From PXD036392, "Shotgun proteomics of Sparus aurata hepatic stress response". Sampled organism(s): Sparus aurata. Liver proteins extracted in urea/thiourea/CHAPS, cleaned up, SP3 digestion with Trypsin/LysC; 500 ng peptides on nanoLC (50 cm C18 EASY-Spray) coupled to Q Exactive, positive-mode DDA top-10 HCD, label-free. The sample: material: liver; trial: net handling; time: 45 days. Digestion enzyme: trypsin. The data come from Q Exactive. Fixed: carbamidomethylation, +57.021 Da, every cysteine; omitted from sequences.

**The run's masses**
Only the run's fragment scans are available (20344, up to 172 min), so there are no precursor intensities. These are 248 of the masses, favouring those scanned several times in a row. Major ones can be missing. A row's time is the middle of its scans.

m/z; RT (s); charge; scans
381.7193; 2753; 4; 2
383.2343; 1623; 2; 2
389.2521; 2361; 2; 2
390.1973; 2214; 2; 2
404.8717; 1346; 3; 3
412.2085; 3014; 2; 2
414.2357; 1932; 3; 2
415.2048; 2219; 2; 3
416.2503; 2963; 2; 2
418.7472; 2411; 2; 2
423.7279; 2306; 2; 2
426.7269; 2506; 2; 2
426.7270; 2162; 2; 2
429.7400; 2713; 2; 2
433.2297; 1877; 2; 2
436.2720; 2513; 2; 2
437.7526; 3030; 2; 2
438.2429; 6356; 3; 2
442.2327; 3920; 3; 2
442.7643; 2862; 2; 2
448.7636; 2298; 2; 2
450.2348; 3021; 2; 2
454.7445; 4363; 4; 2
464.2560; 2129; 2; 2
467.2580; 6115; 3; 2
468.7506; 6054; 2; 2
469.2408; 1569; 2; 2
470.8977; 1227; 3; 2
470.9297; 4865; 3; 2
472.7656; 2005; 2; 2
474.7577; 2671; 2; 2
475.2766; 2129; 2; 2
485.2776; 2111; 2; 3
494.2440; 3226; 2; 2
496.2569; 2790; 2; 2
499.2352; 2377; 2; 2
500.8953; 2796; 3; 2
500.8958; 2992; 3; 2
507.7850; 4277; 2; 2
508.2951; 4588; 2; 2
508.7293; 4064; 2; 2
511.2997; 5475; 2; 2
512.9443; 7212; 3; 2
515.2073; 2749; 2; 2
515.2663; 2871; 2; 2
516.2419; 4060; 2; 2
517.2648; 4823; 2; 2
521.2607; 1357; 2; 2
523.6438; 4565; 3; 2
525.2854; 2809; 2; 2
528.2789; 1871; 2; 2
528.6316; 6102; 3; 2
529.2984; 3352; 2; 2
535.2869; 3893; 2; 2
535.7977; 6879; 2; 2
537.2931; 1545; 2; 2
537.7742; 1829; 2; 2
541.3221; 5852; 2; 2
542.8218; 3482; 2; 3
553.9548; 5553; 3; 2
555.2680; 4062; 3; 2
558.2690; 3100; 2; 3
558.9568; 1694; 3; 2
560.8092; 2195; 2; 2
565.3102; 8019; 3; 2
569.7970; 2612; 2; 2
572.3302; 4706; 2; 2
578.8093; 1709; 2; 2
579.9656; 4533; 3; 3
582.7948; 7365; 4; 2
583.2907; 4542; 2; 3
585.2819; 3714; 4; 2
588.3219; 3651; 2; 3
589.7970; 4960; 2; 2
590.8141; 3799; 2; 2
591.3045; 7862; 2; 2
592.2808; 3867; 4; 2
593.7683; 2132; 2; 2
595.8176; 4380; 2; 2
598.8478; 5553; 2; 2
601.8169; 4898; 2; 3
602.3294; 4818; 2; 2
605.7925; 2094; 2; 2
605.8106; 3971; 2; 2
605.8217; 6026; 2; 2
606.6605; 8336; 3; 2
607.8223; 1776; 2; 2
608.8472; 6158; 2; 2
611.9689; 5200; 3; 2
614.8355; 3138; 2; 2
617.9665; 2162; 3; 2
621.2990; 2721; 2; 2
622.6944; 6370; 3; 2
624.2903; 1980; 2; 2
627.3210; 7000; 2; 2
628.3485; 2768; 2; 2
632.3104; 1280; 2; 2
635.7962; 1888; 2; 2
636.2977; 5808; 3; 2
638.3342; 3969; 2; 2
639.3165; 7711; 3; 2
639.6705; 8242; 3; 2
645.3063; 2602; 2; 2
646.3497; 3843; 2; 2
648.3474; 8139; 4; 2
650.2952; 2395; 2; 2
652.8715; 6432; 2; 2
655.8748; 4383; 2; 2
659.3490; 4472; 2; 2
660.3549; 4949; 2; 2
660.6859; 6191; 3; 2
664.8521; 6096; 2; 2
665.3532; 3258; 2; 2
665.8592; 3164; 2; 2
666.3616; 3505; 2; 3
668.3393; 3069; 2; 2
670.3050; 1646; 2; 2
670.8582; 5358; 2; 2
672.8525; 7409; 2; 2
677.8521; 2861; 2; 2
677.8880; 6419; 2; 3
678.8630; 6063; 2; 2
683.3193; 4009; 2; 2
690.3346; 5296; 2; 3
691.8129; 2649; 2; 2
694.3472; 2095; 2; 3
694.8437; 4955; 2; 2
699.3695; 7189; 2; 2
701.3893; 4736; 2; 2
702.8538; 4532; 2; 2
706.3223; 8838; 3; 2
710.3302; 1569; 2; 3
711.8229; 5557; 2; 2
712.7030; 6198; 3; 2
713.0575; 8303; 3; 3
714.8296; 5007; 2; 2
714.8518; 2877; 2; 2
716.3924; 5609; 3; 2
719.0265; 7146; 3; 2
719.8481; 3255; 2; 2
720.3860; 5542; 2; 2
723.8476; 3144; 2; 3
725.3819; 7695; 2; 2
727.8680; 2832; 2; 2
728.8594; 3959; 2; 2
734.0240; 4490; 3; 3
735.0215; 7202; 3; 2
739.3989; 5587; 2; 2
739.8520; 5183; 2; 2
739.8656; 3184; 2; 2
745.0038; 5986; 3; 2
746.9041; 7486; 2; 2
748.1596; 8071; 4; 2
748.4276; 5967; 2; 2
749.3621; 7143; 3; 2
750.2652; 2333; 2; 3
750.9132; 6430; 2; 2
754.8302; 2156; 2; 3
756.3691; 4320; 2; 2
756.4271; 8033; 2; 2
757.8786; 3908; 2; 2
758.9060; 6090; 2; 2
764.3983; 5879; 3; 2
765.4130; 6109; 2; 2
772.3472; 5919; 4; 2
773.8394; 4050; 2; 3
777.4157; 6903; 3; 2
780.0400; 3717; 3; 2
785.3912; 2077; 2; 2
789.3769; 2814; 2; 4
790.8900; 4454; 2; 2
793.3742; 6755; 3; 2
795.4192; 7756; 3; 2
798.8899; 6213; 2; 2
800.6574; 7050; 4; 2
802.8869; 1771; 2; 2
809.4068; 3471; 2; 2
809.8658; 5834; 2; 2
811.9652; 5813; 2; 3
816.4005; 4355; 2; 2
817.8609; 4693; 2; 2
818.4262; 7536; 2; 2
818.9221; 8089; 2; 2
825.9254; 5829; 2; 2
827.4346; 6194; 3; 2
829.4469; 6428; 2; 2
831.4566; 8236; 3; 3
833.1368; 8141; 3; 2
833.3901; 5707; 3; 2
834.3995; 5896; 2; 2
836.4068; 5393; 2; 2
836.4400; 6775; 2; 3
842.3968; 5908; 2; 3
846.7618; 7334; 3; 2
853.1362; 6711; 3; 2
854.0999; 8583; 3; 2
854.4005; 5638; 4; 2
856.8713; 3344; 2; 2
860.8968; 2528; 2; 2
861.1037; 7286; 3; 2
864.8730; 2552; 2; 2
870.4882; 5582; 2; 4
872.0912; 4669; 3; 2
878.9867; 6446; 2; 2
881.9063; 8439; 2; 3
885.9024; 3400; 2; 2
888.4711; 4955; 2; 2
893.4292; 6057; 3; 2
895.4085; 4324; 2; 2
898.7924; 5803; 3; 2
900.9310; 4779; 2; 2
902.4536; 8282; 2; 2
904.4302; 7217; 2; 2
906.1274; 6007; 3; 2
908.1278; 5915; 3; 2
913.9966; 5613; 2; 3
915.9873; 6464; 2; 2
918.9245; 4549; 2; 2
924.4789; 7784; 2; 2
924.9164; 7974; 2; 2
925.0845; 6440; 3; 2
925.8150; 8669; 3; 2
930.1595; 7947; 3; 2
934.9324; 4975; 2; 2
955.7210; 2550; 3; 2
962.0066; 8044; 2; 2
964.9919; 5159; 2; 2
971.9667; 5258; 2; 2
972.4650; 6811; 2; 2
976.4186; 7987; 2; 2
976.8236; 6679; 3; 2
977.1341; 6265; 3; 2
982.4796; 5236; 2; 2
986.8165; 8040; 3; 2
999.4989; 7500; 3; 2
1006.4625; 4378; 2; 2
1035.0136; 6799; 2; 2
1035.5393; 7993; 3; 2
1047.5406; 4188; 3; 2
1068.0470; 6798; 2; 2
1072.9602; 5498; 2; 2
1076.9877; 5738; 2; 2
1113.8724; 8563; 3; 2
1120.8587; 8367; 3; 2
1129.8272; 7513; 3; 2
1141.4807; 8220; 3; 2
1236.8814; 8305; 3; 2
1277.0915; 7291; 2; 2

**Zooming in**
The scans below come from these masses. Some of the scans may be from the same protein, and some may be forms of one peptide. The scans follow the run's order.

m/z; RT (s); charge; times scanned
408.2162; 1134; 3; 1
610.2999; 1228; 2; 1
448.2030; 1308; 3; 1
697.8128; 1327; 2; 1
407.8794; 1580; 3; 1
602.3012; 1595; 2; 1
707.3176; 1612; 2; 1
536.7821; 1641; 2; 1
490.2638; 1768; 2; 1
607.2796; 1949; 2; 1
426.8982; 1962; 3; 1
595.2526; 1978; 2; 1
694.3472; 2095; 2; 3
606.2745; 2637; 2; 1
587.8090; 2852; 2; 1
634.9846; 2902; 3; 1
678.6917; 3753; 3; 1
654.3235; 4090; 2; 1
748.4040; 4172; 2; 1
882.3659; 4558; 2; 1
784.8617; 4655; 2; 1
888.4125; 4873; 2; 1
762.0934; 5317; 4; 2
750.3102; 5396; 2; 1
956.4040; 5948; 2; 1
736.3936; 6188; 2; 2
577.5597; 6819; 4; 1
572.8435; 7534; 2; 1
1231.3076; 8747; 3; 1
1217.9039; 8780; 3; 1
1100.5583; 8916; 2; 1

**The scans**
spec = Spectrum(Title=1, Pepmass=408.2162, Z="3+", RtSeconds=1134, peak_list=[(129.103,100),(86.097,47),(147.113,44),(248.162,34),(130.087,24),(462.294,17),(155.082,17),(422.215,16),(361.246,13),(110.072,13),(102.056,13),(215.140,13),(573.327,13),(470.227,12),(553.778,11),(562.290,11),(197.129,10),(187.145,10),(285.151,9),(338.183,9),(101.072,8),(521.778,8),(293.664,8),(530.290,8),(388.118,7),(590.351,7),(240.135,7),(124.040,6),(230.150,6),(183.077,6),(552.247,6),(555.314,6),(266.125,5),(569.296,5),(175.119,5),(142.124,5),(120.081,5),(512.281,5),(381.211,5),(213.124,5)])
Peptide matches:
1) VKEEM(ox)QTLTK, high, 99%
Source protein: Dihydropyrimidinase (DPYS, A0A671VFD2)
Ion assignments:
86.097 → immonium L/I
101.072 → immonium Q
102.056 → immonium E
129.103 → y(1)-H2O
130.087 → y(1)-NH3
147.113 → y(1)
187.145 → int. TL-CO
197.129 → int. TL-H2O
215.140 → int. TL
230.150 → y(2)-H2O
248.162 → y(2)
361.246 → y(3)
462.294 → y(4)
530.290 → y(9)-CH4SO++
553.778 → y(9)-NH3++
562.290 → y(9)++
569.296 → b(5)-CH4SO
573.327 → y(5)-NH3
590.351 → y(5)

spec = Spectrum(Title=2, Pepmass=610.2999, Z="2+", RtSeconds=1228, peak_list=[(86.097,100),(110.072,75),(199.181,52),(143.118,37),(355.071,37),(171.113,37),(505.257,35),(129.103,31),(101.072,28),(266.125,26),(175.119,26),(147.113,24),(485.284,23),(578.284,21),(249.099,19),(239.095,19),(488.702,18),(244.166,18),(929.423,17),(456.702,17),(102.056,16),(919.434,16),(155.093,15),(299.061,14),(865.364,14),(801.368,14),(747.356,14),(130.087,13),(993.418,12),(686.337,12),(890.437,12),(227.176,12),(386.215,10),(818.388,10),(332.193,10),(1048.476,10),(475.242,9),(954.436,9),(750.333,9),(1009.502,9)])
Peptide matches:
1) IIQDQM(ox)YHR, medium, 80%
Source protein: Glycogen debranching enzyme (AGL, A0A671UB96), if the peptide is right
Ion assignments:
86.097 → immonium L/I
101.072 → immonium Q
110.072 → immonium H
175.119 → y(1)
199.181 → a(2)
227.176 → b(2)
475.242 → y(3)
488.702 → y(7)-NH3++
686.337 → y(5)-CH4SO
750.333 → y(5)
801.368 → y(6)-CH4SO
865.364 → y(6)
929.423 → y(7)-CH4SO
993.418 → y(7)
Looks chimeric with: VAETANEEEVK, charge 2, m/z 609.80; its peaks: y(1) 147.113, b(2) 171.113, y(6) 747.356, y(7) 818.388, y(8) 919.434, y(9) 1048.476

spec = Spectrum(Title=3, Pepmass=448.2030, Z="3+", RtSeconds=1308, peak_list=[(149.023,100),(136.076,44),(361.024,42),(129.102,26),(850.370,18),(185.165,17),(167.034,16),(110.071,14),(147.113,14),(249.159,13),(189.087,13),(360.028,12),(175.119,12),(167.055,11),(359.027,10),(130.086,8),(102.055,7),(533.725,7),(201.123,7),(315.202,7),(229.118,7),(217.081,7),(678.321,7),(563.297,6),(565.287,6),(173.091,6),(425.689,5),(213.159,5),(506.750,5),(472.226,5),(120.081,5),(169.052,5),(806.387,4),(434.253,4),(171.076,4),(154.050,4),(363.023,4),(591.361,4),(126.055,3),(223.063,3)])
Peptide matches:
1) IYSEGDDEMKR, high, 99%
Source protein: Calcyclin-binding protein (CACYBP, A0A671WWG4)
Ion assignments:
102.055 → immonium E
136.076 → immonium Y
175.119 → y(1)
249.159 → a(2)
425.689 → y(7)++
434.253 → y(3)
533.725 → y(9)++
563.297 → y(4)
678.321 → y(5)
850.370 → y(7)

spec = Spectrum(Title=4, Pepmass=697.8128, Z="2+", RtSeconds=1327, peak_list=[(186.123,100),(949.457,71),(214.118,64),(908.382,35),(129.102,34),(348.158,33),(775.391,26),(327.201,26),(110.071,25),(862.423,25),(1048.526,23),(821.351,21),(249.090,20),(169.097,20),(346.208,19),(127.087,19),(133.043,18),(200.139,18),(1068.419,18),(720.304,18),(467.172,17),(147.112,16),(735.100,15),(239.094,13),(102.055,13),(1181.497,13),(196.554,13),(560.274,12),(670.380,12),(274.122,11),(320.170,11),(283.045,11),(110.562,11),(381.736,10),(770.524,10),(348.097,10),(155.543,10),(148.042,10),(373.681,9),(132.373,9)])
Peptide matches:
1) NVLCSTCNGQGGK, high, 99%
Source protein: DnaJ homolog subfamily A member 2 (DNAJA2, A0A671TQJ4)
Ion assignments:
129.102 → y(1)-H2O
133.043 → immonium C(cam)
147.112 → y(1)
186.123 → a(2)
214.118 → b(2)
327.201 → b(3)
560.274 → y(6)
720.304 → y(7)
821.351 → y(8)
908.382 → y(9)
1068.419 → y(10)
1181.497 → y(11)
Looks chimeric with: VTM(ox)VSSGGSEVGAAK, charge 2, m/z 698.34; its peaks: y(4) 346.208, b(3) 348.158, y(9) 775.391, y(10) 862.423, y(11) 949.457, y(12) 1048.526

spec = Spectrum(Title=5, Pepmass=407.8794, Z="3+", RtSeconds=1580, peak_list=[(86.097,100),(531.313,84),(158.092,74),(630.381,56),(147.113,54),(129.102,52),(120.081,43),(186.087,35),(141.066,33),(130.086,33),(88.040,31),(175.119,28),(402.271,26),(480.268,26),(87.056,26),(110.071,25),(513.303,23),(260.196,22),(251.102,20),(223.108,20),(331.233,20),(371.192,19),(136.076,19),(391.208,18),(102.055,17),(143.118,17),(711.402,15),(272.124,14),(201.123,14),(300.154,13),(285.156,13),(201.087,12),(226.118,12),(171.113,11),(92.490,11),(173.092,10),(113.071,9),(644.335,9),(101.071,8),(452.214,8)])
Peptide matches:
1) VEAEVDVPAHR, fairly high, 85%
Source protein: Acyl-coenzyme A thioesterase 11 (ACOT11, A0A671XTR2)
Ion assignments:
88.040 → immonium D
102.055 → immonium E
110.071 → immonium H
158.092 → y(1)-NH3
175.119 → y(1)
201.123 → a(2)
300.154 → b(3)
480.268 → y(4)

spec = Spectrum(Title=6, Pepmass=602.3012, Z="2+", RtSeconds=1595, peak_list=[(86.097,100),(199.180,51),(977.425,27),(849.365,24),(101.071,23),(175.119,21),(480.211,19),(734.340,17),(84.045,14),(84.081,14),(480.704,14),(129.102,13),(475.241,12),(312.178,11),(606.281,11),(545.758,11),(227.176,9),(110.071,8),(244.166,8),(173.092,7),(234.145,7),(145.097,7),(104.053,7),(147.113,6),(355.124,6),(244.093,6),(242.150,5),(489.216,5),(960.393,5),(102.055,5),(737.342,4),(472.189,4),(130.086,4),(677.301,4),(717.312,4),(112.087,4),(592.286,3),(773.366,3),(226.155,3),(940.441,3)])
Peptide matches:
1) IIQDQMYHR, high, 99%
Source protein: Glycogen debranching enzyme (AGL, A0A671UB96)
Ion assignments:
84.045 → immonium Q-NH3
86.097 → immonium L/I
101.071 → immonium Q
104.053 → immonium M
110.071 → immonium H
112.087 → immonium R-NH3
175.119 → y(1)
199.180 → a(2)
227.176 → b(2)
242.150 → int. IQ
244.093 → int. QD
312.178 → y(2)
475.241 → y(3)
480.211 → y(7)-H2O++
480.704 → y(7)-NH3++
489.216 → y(7)++
545.758 → y(8)++
606.281 → y(4)
717.312 → y(5)-NH3
734.340 → y(5)
849.365 → y(6)
960.393 → y(7)-NH3
977.425 → y(7)

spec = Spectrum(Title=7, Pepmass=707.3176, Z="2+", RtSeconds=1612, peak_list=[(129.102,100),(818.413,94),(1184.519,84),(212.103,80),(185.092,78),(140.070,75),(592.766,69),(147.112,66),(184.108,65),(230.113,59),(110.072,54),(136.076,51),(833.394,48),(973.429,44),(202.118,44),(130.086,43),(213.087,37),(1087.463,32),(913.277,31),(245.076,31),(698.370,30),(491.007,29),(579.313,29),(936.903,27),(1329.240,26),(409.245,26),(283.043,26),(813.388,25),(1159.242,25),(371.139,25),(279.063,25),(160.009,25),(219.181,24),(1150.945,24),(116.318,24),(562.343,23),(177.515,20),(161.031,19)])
Peptide matches:
1) QTPNCDTTSYVK, high, 99%
Source protein: a variant or close relative of Complement C3-like (LOC115582874, A0A671YQN5)
Ion assignments:
129.102 → y(1)-H2O
130.086 → y(1)-NH3
136.076 → immonium Y
147.112 → y(1)
202.118 → a(2)
212.103 → b(2)-H2O
213.087 → b(2)-NH3
230.113 → b(2)
409.245 → y(3)
579.313 → y(5)-H2O
592.766 → y(10)++
698.370 → y(6)
813.388 → y(7)
973.429 → y(8)
1087.463 → y(9)
1184.519 → y(10)

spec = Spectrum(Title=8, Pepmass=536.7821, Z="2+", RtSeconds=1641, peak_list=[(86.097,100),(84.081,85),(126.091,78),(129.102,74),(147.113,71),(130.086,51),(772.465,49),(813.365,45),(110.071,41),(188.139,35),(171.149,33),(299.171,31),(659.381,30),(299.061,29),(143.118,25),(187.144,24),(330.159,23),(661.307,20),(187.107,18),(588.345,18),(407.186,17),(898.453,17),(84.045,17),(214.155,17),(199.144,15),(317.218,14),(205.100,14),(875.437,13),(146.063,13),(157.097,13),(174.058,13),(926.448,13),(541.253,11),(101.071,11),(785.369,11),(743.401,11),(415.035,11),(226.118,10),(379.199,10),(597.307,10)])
Peptide matches:
1) (ac)-MRPNSQGLK, high, 99%
Source protein: Delta(14)-sterol reductase TM7SF2 (TM7SF2, A0A671TLM8)
Ion assignments:
84.045 → immonium Q-NH3
84.081 → immonium K-NH3
86.097 → immonium L/I
101.071 → immonium Q
129.102 → y(1)-H2O
130.086 → y(1)-NH3
146.063 → a(1)
147.113 → y(1)
174.058 → b(1)
299.171 → int. QGL
317.218 → y(3)
330.159 → b(2)
407.186 → b(7)++
541.253 → b(4)
743.401 → y(7)
785.369 → a(7)
813.365 → b(7)
898.453 → a(8)
926.448 → b(8)

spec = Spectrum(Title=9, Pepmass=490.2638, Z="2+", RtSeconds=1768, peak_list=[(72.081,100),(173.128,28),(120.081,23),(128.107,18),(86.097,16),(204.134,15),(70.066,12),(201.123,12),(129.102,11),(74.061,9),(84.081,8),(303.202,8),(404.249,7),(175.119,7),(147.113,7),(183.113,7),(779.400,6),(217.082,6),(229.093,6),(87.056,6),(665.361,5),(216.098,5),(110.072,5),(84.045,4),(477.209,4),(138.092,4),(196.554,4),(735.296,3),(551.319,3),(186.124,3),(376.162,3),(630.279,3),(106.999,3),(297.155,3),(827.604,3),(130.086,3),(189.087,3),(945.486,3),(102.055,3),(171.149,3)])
Peptide matches:
1) VTNNFTVGK, high, 99%
Source protein: Fatty acid-binding protein, liver-type (FABP6, A0A0E3EKN4)
Ion assignments:
72.081 → immonium V
74.061 → immonium T
84.081 → immonium K-NH3
87.056 → immonium N
120.081 → immonium F
129.102 → y(1)-H2O
130.086 → y(1)-NH3
147.113 → y(1)
173.128 → a(2)
183.113 → b(2)-H2O
186.124 → y(2)-H2O
201.123 → b(2)
204.134 → y(2)
216.098 → int. TN
229.093 → int. NN
297.155 → b(3)-H2O
303.202 → y(3)
376.162 → int. NNF
404.249 → y(4)
477.209 → int. TNNF
551.319 → y(5)
665.361 → y(6)
779.400 → y(7)

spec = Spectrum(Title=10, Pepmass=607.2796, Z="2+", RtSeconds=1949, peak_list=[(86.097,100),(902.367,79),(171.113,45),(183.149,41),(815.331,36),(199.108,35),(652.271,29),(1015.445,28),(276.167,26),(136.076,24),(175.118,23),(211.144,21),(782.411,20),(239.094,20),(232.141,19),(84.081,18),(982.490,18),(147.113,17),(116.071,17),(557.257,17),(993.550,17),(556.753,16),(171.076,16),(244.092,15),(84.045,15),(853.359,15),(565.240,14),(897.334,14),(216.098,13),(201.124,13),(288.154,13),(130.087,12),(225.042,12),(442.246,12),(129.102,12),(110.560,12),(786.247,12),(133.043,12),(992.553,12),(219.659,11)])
Peptide matches:
1) TPLSYSCETR, high, 99%
Source protein: Complement C3-like (LOC115582874, A0A671YQN5)
Ion assignments:
84.045 → immonium E-H2O
86.097 → immonium L/I
133.043 → immonium C(cam)
136.076 → immonium Y
171.113 → a(2)
175.118 → y(1)
183.149 → int. PL-CO
199.108 → b(2)
201.124 → int. LS
211.144 → int. PL
276.167 → y(2)
556.753 → y(9)++
557.257 → y(9)++ iso1
565.240 → y(4)
652.271 → y(5)
815.331 → y(6)
902.367 → y(7)
1015.445 → y(8)

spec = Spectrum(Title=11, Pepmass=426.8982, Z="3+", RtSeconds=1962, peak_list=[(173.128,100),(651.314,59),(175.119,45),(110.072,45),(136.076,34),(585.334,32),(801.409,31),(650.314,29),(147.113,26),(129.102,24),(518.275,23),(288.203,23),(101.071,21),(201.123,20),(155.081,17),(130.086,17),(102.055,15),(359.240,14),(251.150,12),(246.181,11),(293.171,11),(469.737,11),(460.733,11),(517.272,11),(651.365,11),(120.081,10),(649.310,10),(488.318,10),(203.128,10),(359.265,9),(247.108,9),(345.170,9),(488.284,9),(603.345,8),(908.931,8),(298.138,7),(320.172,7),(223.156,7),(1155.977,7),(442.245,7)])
Peptide matches:
1) AGVLHSEPEALR, high, 99%
Source protein: D-serine dehydratase (zgc:162816, A0A671YLA9)
Ion assignments:
101.071 → a(2)
102.055 → immonium E
110.072 → immonium H
175.119 → y(1)
288.203 → y(2)
293.171 → y(5)++
298.138 → int. PEA
359.240 → y(3)
469.737 → y(8)++
488.284 → y(4)
517.272 → y(9)-H2O++
585.334 → y(5)
801.409 → y(7)

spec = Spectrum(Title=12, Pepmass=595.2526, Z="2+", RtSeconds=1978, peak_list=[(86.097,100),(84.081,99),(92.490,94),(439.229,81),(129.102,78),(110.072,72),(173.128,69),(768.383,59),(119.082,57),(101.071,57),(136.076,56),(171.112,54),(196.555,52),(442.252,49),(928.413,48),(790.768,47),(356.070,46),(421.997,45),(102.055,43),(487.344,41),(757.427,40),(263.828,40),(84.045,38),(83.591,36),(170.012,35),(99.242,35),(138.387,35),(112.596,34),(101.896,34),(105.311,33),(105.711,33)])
Peptide matches:
1) TCCTLDYTR, fairly high, 90%
Source protein: RPE-retinal G protein-coupled receptor (RGR, A0A671Y753)
Ion assignments:
86.097 → immonium L/I
136.076 → immonium Y
439.229 → y(3)
768.383 → y(6)
928.413 → y(7)

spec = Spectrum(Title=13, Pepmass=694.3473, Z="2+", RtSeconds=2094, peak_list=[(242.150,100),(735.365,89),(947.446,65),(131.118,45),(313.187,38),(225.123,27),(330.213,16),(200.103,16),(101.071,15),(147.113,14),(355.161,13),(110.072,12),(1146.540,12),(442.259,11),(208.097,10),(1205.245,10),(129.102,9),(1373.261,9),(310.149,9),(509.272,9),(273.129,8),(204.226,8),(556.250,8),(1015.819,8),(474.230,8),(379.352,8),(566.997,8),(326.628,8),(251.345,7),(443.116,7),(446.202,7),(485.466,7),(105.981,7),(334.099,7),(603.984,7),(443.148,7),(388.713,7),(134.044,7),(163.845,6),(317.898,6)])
Peptide matches:
1) IQAQPDPEQAYK, high, 99%
Source protein: Dehydrogenase/reductase SDR family member 6 (BDH2, A0A671WXL2)
Ion assignments:
101.071 → immonium Q
129.102 → y(1)-H2O
147.113 → y(1)
200.103 → int. QA
225.123 → b(2)-NH3
242.150 → b(2)
313.187 → b(3)
355.161 → int. PEQ
474.230 → y(8)++
509.272 → y(4)
735.365 → y(6)
947.446 → y(8)
1146.540 → y(10)

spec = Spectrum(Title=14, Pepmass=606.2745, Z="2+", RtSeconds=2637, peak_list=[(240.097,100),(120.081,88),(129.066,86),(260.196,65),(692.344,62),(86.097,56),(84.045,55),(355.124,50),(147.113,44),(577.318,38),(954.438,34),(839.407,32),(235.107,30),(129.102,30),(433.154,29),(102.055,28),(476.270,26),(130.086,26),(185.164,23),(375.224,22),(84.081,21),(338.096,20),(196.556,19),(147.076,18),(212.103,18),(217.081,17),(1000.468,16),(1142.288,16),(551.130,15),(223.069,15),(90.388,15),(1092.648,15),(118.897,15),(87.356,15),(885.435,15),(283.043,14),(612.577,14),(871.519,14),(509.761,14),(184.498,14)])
Peptide matches:
1) EQDFDTTDIK, high, 99%
Source protein: adenosine kinase (ADK, A0A671YU26)
Ion assignments:
84.045 → immonium E-H2O
84.081 → immonium K-NH3
86.097 → immonium L/I
102.055 → a(1)
120.081 → immonium F
129.102 → y(1)-H2O
130.086 → y(1)-NH3
147.113 → y(1)
217.081 → int. DT
240.097 → b(2)-H2O
260.196 → y(2)
355.124 → b(3)-H2O
375.224 → y(3)
433.154 → int. DTTD
476.270 → y(4)
577.318 → y(5)
692.344 → y(6)
839.407 → y(7)
954.438 → y(8)

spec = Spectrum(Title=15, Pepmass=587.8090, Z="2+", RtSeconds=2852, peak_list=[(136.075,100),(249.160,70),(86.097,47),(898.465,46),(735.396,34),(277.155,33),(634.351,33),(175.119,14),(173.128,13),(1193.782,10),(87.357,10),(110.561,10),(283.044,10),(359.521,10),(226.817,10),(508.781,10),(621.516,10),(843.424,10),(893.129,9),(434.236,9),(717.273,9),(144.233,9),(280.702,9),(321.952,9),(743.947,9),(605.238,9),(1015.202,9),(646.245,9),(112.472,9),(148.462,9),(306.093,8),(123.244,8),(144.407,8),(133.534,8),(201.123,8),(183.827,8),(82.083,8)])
Peptide matches:
1) LYYTTVTASR, high, 99%
Source protein: SH3 domain-binding glutamic acid-rich-like protein 3 (SH3BGRL3, A0A671UPA4)
Ion assignments:
86.097 → immonium L/I
136.075 → immonium Y
173.128 → int. TV-CO
175.119 → y(1)
201.123 → int. TV
249.160 → a(2)
277.155 → b(2)
434.236 → y(4)
634.351 → y(6)
735.396 → y(7)
898.465 → y(8)

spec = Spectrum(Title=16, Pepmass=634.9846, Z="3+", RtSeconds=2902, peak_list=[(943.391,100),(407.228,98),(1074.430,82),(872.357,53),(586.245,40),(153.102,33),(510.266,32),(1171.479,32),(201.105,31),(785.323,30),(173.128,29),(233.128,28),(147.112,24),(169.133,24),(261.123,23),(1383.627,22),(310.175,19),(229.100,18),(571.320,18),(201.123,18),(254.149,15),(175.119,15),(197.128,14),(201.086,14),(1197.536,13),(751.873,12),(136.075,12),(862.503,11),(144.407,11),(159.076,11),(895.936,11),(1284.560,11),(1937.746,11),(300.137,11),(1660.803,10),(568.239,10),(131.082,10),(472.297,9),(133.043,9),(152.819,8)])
Peptide matches:
1) LSAECQSAGHSGVLVPYK, fairly high, 90%
Source protein: Dehydrogenase/reductase SDR family member 11 (LOC115595683, A0A671TDC0)
Ion assignments:
133.043 → immonium C(cam)
136.075 → immonium Y
147.112 → y(1)
173.128 → a(2)
201.123 → b(2)
254.149 → b(3)-H2O
310.175 → y(2)
407.228 → y(3)
751.873 → y(14)++
862.503 → y(8)
1284.560 → b(13)

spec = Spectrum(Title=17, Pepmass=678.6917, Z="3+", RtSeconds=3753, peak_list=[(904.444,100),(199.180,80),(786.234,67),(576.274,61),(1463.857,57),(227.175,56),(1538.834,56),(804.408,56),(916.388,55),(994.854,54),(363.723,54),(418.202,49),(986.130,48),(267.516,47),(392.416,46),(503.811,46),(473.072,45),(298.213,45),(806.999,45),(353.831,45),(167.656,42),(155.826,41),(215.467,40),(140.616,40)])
Peptide matches:
1) LIAEPVPGIRAEPDESNAR, low, 60%
Source protein: Ubiquitin conjugating enzyme E2 N like (gene/pseudogene) (UBE2N, A0A671XIG3), if the peptide is right
Ion assignments:
199.180 → a(2)
227.175 → b(2)
298.213 → b(3)
576.274 → y(5)
804.408 → y(15)++
904.444 → y(17)++

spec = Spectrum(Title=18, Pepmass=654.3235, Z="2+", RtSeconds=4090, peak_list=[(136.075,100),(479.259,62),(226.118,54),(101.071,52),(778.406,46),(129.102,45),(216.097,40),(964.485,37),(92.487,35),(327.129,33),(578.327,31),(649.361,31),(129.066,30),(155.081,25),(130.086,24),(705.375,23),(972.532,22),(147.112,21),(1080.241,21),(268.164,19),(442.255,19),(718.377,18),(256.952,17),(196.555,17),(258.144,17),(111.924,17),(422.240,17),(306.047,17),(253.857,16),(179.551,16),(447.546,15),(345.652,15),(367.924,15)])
Peptide matches:
1) TNQWEAVGFQK, high, 99%
Source protein: Complement C3-like (LOC115582874, A0A671YQN5)
Ion assignments:
101.071 → immonium Q
129.102 → y(1)-H2O
130.086 → y(1)-NH3
147.112 → y(1)
216.097 → b(2)
258.144 → y(2)-NH3
327.129 → b(3)-NH3
422.240 → y(3)
479.259 → y(4)
578.327 → y(5)
649.361 → y(6)
778.406 → y(7)
964.485 → y(8)

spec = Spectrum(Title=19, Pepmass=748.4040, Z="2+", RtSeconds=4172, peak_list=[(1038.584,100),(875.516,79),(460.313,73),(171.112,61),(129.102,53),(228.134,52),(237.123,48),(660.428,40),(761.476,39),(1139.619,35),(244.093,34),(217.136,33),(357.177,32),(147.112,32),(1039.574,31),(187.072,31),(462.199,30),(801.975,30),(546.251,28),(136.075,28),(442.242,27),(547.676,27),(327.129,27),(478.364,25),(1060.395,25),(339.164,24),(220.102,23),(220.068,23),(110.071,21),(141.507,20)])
Peptide matches:
1) LGGETYNTTVTLVK, high, 99%
Source protein: Glycogen debranching enzyme (AGL, A0A671UB96)
Ion assignments:
129.102 → y(1)-H2O
136.075 → immonium Y
147.112 → y(1)
171.112 → b(2)
187.072 → int. GE
228.134 → b(3)
244.093 → int. GGE
339.164 → b(4)-H2O
357.177 → b(4)
460.313 → y(4)
660.428 → y(6)
761.476 → y(7)
875.516 → y(8)
1038.584 → y(9)
1139.619 → y(10)

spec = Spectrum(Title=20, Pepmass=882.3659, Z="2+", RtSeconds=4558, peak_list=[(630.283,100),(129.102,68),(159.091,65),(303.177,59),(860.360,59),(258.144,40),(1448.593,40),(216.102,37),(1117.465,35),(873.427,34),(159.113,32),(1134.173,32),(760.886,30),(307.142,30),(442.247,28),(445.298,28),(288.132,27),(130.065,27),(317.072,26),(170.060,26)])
Peptide matches:
1) WETETQEGYDAFCK, fairly high, 90%
Source protein: Fatty acid-binding protein, liver-type (FABP6, A0A0E3EKN4)
Ion assignments:
129.102 → y(1)-H2O
159.091 → immonium W
288.132 → a(2)
307.142 → y(2)
860.360 → y(7)
1117.465 → y(9)
1448.593 → y(12)

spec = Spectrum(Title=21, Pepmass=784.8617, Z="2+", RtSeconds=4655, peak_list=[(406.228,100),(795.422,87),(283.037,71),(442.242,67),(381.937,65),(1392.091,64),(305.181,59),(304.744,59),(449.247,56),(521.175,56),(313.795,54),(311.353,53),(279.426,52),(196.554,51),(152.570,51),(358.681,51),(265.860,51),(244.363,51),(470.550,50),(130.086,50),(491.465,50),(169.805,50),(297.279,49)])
Peptide matches:
1) QWNNCAFLETSAK, fairly high, 90%
Source protein: Ras-related protein Rap-1b (LOC115585579, A0A671V957)
Ion assignments:
130.086 → y(1)-NH3
305.181 → y(3)
406.228 → y(4)
795.422 → y(7)

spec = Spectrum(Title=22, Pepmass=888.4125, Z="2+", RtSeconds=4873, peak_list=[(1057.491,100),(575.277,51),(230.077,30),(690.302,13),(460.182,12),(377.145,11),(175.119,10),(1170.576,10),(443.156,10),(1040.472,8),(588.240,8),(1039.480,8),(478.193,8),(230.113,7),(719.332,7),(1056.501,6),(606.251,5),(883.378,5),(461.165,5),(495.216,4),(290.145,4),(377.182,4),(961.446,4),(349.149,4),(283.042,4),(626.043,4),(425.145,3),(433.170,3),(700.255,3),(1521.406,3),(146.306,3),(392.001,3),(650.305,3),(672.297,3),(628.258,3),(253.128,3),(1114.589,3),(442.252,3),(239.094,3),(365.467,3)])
Peptide matches:
1) DNFTQIPNGVN(deam)GVEDR, high, 99%
Source protein: Dihydropyrimidinase (DPYS, A0A671VFD2)
Ion assignments:
175.119 → y(1)
230.077 → b(2)
230.113 → int. TQ
290.145 → y(2)
349.149 → a(3)
377.145 → b(3)
377.182 → int. FTQ
460.182 → b(4)-H2O
461.165 → b(4)-NH3
478.193 → b(4)
575.277 → y(5)
588.240 → b(5)-H2O
606.251 → b(5)
672.297 → y(6)-H2O
690.302 → y(6)
719.332 → b(6)
1039.480 → y(10)-H2O
1040.472 → y(10)-NH3
1057.491 → y(10)
1170.576 → y(11)

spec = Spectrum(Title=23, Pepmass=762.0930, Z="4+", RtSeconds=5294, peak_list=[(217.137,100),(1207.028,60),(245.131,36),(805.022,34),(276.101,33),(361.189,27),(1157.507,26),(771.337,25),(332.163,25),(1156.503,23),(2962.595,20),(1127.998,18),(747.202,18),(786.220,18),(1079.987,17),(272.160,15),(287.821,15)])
Peptide matches:
1) MLSMGITGPEGHEMCRPEEVEAEATQR, low, 60%
Source protein: Dihydropyrimidinase (DPYS, A0A671VFD2), if the peptide is right
Ion assignments:
217.137 → a(2)
245.131 → b(2)
272.160 → int. GIT
276.101 → int. SMG
332.163 → b(3)
771.337 → y(20)+++
805.022 → y(21)+++
1127.998 → y(19)++
1156.503 → y(20)++
1207.028 → y(21)++

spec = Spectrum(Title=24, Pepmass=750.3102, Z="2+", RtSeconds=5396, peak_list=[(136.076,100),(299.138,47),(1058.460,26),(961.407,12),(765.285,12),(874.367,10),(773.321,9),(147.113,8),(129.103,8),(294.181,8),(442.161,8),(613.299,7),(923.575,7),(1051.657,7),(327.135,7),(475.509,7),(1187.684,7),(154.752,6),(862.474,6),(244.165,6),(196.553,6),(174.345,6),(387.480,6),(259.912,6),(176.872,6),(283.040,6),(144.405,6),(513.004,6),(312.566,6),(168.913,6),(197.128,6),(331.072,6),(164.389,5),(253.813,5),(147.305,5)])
Peptide matches:
1) YYDPSTCGFDFK, high, 99%
Source protein: Aspartate aminotransferase (GOT2, A0A671UCE4)
Ion assignments:
129.103 → y(1)-H2O
136.076 → immonium Y
147.113 → y(1)
294.181 → y(2)
299.138 → a(2)
327.135 → b(2)
442.161 → b(3)
613.299 → y(5)
773.321 → y(6)
961.407 → y(8)
1058.460 → y(9)

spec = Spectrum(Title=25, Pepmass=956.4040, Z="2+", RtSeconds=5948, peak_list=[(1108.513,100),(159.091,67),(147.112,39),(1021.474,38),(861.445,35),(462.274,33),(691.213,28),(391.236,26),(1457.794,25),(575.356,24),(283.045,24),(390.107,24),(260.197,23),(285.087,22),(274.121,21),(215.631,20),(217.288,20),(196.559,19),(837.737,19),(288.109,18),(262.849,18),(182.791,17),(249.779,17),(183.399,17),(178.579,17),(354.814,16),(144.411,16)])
Peptide matches:
1) WDDNCLSCGNDIAMIK, high, 99%
Source protein: Proproteinase E-like (LOC115591486, A0A671WL09)
Ion assignments:
147.112 → y(1)
159.091 → immonium W
260.197 → y(2)
274.121 → a(2)
390.107 → int. DNC
391.236 → y(3)
462.274 → y(4)
575.356 → y(5)
691.213 → b(5)
861.445 → y(8)
1021.474 → y(9)
1108.513 → y(10)

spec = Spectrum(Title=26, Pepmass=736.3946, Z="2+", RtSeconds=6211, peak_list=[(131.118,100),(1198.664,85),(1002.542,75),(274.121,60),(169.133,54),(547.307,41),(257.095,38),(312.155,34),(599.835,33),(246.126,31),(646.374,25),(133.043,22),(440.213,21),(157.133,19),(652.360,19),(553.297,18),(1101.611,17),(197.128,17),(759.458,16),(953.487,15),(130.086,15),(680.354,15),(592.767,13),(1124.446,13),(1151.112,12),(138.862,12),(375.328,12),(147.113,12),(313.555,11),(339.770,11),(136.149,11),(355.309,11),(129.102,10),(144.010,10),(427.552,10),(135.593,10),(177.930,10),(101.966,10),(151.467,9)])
Peptide matches:
1) ICPVDQLVTEAVK, high, 99%
Source protein: Enoyl-CoA hydratase, mitochondrial (ECH, M9P050)
Ion assignments:
129.102 → y(1)-H2O
130.086 → y(1)-NH3
133.043 → immonium C(cam)
147.113 → y(1)
169.133 → int. PV-CO
197.128 → int. PV
246.126 → a(2)
274.121 → b(2)
312.155 → int. PVD
440.213 → int. PVDQ
547.307 → y(5)
553.297 → int. PVDQL
599.835 → y(11)++
646.374 → y(6)
652.360 → int. PVDQLV
759.458 → y(7)
1002.542 → y(9)
1101.611 → y(10)
1198.664 → y(11)

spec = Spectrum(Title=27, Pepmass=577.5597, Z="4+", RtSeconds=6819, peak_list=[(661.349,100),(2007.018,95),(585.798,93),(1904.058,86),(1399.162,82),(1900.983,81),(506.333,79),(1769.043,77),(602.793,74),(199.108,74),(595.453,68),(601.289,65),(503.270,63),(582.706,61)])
Peptide matches:
1) TPILLHDHNEFLNEQVFLK, low, 60%
Source protein: N-acyl-aliphatic-L-amino acid amidohydrolase (ACY1, A0A671YCV1), if the peptide is right
Ion assignments:
199.108 → b(2)
506.333 → y(4)
585.798 → b(10)++

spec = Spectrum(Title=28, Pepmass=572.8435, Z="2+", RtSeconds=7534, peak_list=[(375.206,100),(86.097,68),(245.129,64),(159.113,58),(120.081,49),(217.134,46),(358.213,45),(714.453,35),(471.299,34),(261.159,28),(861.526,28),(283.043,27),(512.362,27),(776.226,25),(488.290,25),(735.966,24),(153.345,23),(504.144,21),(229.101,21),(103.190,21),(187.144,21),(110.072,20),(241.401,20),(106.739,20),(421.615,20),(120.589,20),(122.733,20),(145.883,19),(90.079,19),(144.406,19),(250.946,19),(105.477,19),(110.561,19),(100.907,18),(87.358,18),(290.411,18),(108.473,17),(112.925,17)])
Peptide matches:
1) SVPFIIIPMK, medium, 65%
Source protein: Complement C3-like (LOC115582874, A0A671YQN5), if the peptide is right
Ion assignments:
86.097 → immonium L/I
120.081 → immonium F
159.113 → a(2)
358.213 → int. PFI
375.206 → y(3)
471.299 → int. PFII
488.290 → y(4)
714.453 → y(6)
861.526 → y(7)

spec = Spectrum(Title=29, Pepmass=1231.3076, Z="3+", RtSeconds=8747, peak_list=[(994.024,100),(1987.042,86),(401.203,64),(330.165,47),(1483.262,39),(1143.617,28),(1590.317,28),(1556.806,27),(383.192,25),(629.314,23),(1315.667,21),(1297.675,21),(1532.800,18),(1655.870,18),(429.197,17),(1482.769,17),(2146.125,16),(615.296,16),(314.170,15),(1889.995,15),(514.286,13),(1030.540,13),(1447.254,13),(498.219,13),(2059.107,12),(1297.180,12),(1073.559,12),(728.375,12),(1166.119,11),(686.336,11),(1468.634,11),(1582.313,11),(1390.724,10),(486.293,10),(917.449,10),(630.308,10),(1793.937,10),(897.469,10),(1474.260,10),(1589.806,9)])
Peptide matches:
1) SLEAIDVANSVTYALSAPPHVQIGDILMRPVEQAS, high, 99%
Source protein: Dehydrogenase/reductase SDR family member 11 (LOC115595683, A0A671TDC0)
Ion assignments:
314.170 → int. LEA
330.165 → b(3)
383.192 → b(4)-H2O
401.203 → b(4)
429.197 → int. EAID
486.293 → a(5)
514.286 → b(5)
629.314 → b(6)
630.308 → y(6)
728.375 → b(7)
917.449 → y(8)
994.024 → y(18)++
1030.540 → y(9)
1143.617 → y(10)
1297.180 → y(24)++
1297.675 → y(24)++ iso1
1315.667 → y(12)
1447.254 → y(27)++
1474.260 → y(28)-NH3++
1482.769 → y(28)++
1483.262 → y(28)++ iso1
1556.806 → y(14)
1589.806 → y(30)++
1590.317 → y(30)++ iso1
1655.870 → y(15)
1793.937 → b(34)++
1889.995 → y(17)
1987.042 → y(18)

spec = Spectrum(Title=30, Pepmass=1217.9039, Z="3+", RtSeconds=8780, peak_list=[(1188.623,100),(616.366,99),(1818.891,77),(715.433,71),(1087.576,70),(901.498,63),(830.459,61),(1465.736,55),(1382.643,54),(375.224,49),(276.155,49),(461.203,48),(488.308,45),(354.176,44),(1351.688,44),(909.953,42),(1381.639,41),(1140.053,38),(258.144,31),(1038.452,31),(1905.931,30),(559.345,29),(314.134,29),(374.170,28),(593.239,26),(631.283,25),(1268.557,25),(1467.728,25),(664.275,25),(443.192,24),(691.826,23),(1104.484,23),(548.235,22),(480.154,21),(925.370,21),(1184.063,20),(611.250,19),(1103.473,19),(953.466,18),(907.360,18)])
Peptide matches:
1) SCYSLADQLTFSPEFSPAGQNYTWADVGALVEK, high, 99%
Source protein: Glycogen debranching enzyme (AGL, A0A671UB96)
Ion assignments:
258.144 → y(2)-H2O
276.155 → y(2)
314.134 → int. SPE
354.176 → int. PAGQ
374.170 → int. PEF
375.224 → y(3)
461.203 → int. FSPE
480.154 → b(4)-H2O
488.308 → y(4)
559.345 → y(5)
593.239 → b(5)-H2O
611.250 → b(5)
616.366 → y(6)
631.283 → int. PAGQNY
664.275 → b(6)-H2O
715.433 → y(7)
830.459 → y(8)
901.498 → y(9)
907.360 → b(8)-H2O
909.953 → y(17)++
925.370 → b(8)
953.466 → y(18)++
1038.452 → b(9)
1087.576 → y(10)
1140.053 → y(21)++
1188.623 → y(11)
1268.557 → b(11)-H2O
1351.688 → y(12)
1465.736 → y(13)
1818.891 → y(17)
1905.931 → y(18)

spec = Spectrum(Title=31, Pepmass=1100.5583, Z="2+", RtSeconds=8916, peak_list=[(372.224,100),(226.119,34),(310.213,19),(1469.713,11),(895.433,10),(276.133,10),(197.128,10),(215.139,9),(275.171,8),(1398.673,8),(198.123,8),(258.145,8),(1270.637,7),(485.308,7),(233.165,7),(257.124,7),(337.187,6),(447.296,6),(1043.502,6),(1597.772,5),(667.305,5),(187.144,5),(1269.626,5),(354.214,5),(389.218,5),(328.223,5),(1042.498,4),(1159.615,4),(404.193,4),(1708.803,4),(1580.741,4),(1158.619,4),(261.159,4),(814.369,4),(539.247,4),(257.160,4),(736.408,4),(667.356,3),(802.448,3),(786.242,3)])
Peptide matches: not identified

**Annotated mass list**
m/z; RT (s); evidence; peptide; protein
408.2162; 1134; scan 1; VKEEM(ox)QTLTK; DPYS
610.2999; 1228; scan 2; IIQDQM(ox)YHR (uncertain); AGL, if the peptide is right
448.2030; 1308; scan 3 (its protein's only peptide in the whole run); IYSEGDDEMKR; CACYBP (rests on one peptide)
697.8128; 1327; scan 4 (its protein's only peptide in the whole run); NVLCSTCNGQGGK; DNAJA2 (rests on one peptide)
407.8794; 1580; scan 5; VEAEVDVPAHR; ACOT11
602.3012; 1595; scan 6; IIQDQMYHR; AGL
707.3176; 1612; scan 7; QTPNCDTTSYVK; a variant or close relative of Complement C3-like (A0A671YQN5)
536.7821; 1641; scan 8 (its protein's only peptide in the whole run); (ac)-MRPNSQGLK; TM7SF2 (rests on one peptide)
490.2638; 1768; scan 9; VTNNFTVGK; FABP6
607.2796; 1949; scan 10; TPLSYSCETR; Complement C3-like (A0A671YQN5)
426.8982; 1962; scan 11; AGVLHSEPEALR; D-serine dehydratase (A0A671YLA9)
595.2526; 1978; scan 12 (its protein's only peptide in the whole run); TCCTLDYTR; RGR (rests on one peptide)
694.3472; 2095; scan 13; IQAQPDPEQAYK; BDH2
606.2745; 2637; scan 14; EQDFDTTDIK; ADK
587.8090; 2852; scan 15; LYYTTVTASR; SH3BGRL3
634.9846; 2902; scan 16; LSAECQSAGHSGVLVPYK; Dehydrogenase/reductase SDR family member 11 (A0A671TDC0)
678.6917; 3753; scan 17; LIAEPVPGIRAEPDESNAR (uncertain); UBE2N, if the peptide is right
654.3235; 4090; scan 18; TNQWEAVGFQK; Complement C3-like (A0A671YQN5)
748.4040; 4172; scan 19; LGGETYNTTVTLVK; AGL
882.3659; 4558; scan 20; WETETQEGYDAFCK; FABP6
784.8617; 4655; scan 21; QWNNCAFLETSAK; Ras-related protein Rap-1b (A0A671V957)
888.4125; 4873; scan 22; DNFTQIPNGVN(deam)GVEDR; DPYS
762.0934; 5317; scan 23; MLSMGITGPEGHEMCRPEEVEAEATQR (uncertain); DPYS, if the peptide is right
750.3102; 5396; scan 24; YYDPSTCGFDFK; GOT2
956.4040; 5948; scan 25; WDDNCLSCGNDIAMIK; Proproteinase E-like (A0A671WL09)
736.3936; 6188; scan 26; ICPVDQLVTEAVK; ECH
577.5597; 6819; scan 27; TPILLHDHNEFLNEQVFLK (uncertain); ACY1, if the peptide is right
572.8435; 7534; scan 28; SVPFIIIPMK (uncertain); Complement C3-like (A0A671YQN5), if the peptide is right
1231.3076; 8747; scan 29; SLEAIDVANSVTYALSAPPHVQIGDILMRPVEQAS; Dehydrogenase/reductase SDR family member 11 (A0A671TDC0)
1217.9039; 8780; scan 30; SCYSLADQLTFSPEFSPAGQNYTWADVGALVEK; AGL
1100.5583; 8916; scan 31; unknown; -

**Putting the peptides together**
- Scans 1 and 22: 2 peptides of Dihydropyrimidinase (DPYS, A0A671VFD2). These scans cover residues 138-147 and 336-351 of its 504 residues. Scan 23 may belong here too.
- Scans 6, 19 and 30: 3 peptides of Glycogen debranching enzyme (AGL, A0A671UB96). These scans cover residues 171-203, 336-344 and 1473-1486 of its 1536 residues. Scan 2 may belong here too.
- Scans 7, 10 and 18: 3 peptides of Complement C3-like (LOC115582874, A0A671YQN5) or of its close relatives. Scan 28 may belong here too.
- Scans 9 and 20: 2 peptides of Fatty acid-binding protein, liver-type (FABP6, A0A0E3EKN4). These scans cover residues 7-20 and 60-68 of its 127 residues.
- Scans 16 and 29: 2 peptides of Dehydrogenase/reductase SDR family member 11 (LOC115595683, A0A671TDC0). These scans cover residues 46-63 and 221-255 of its 255 residues.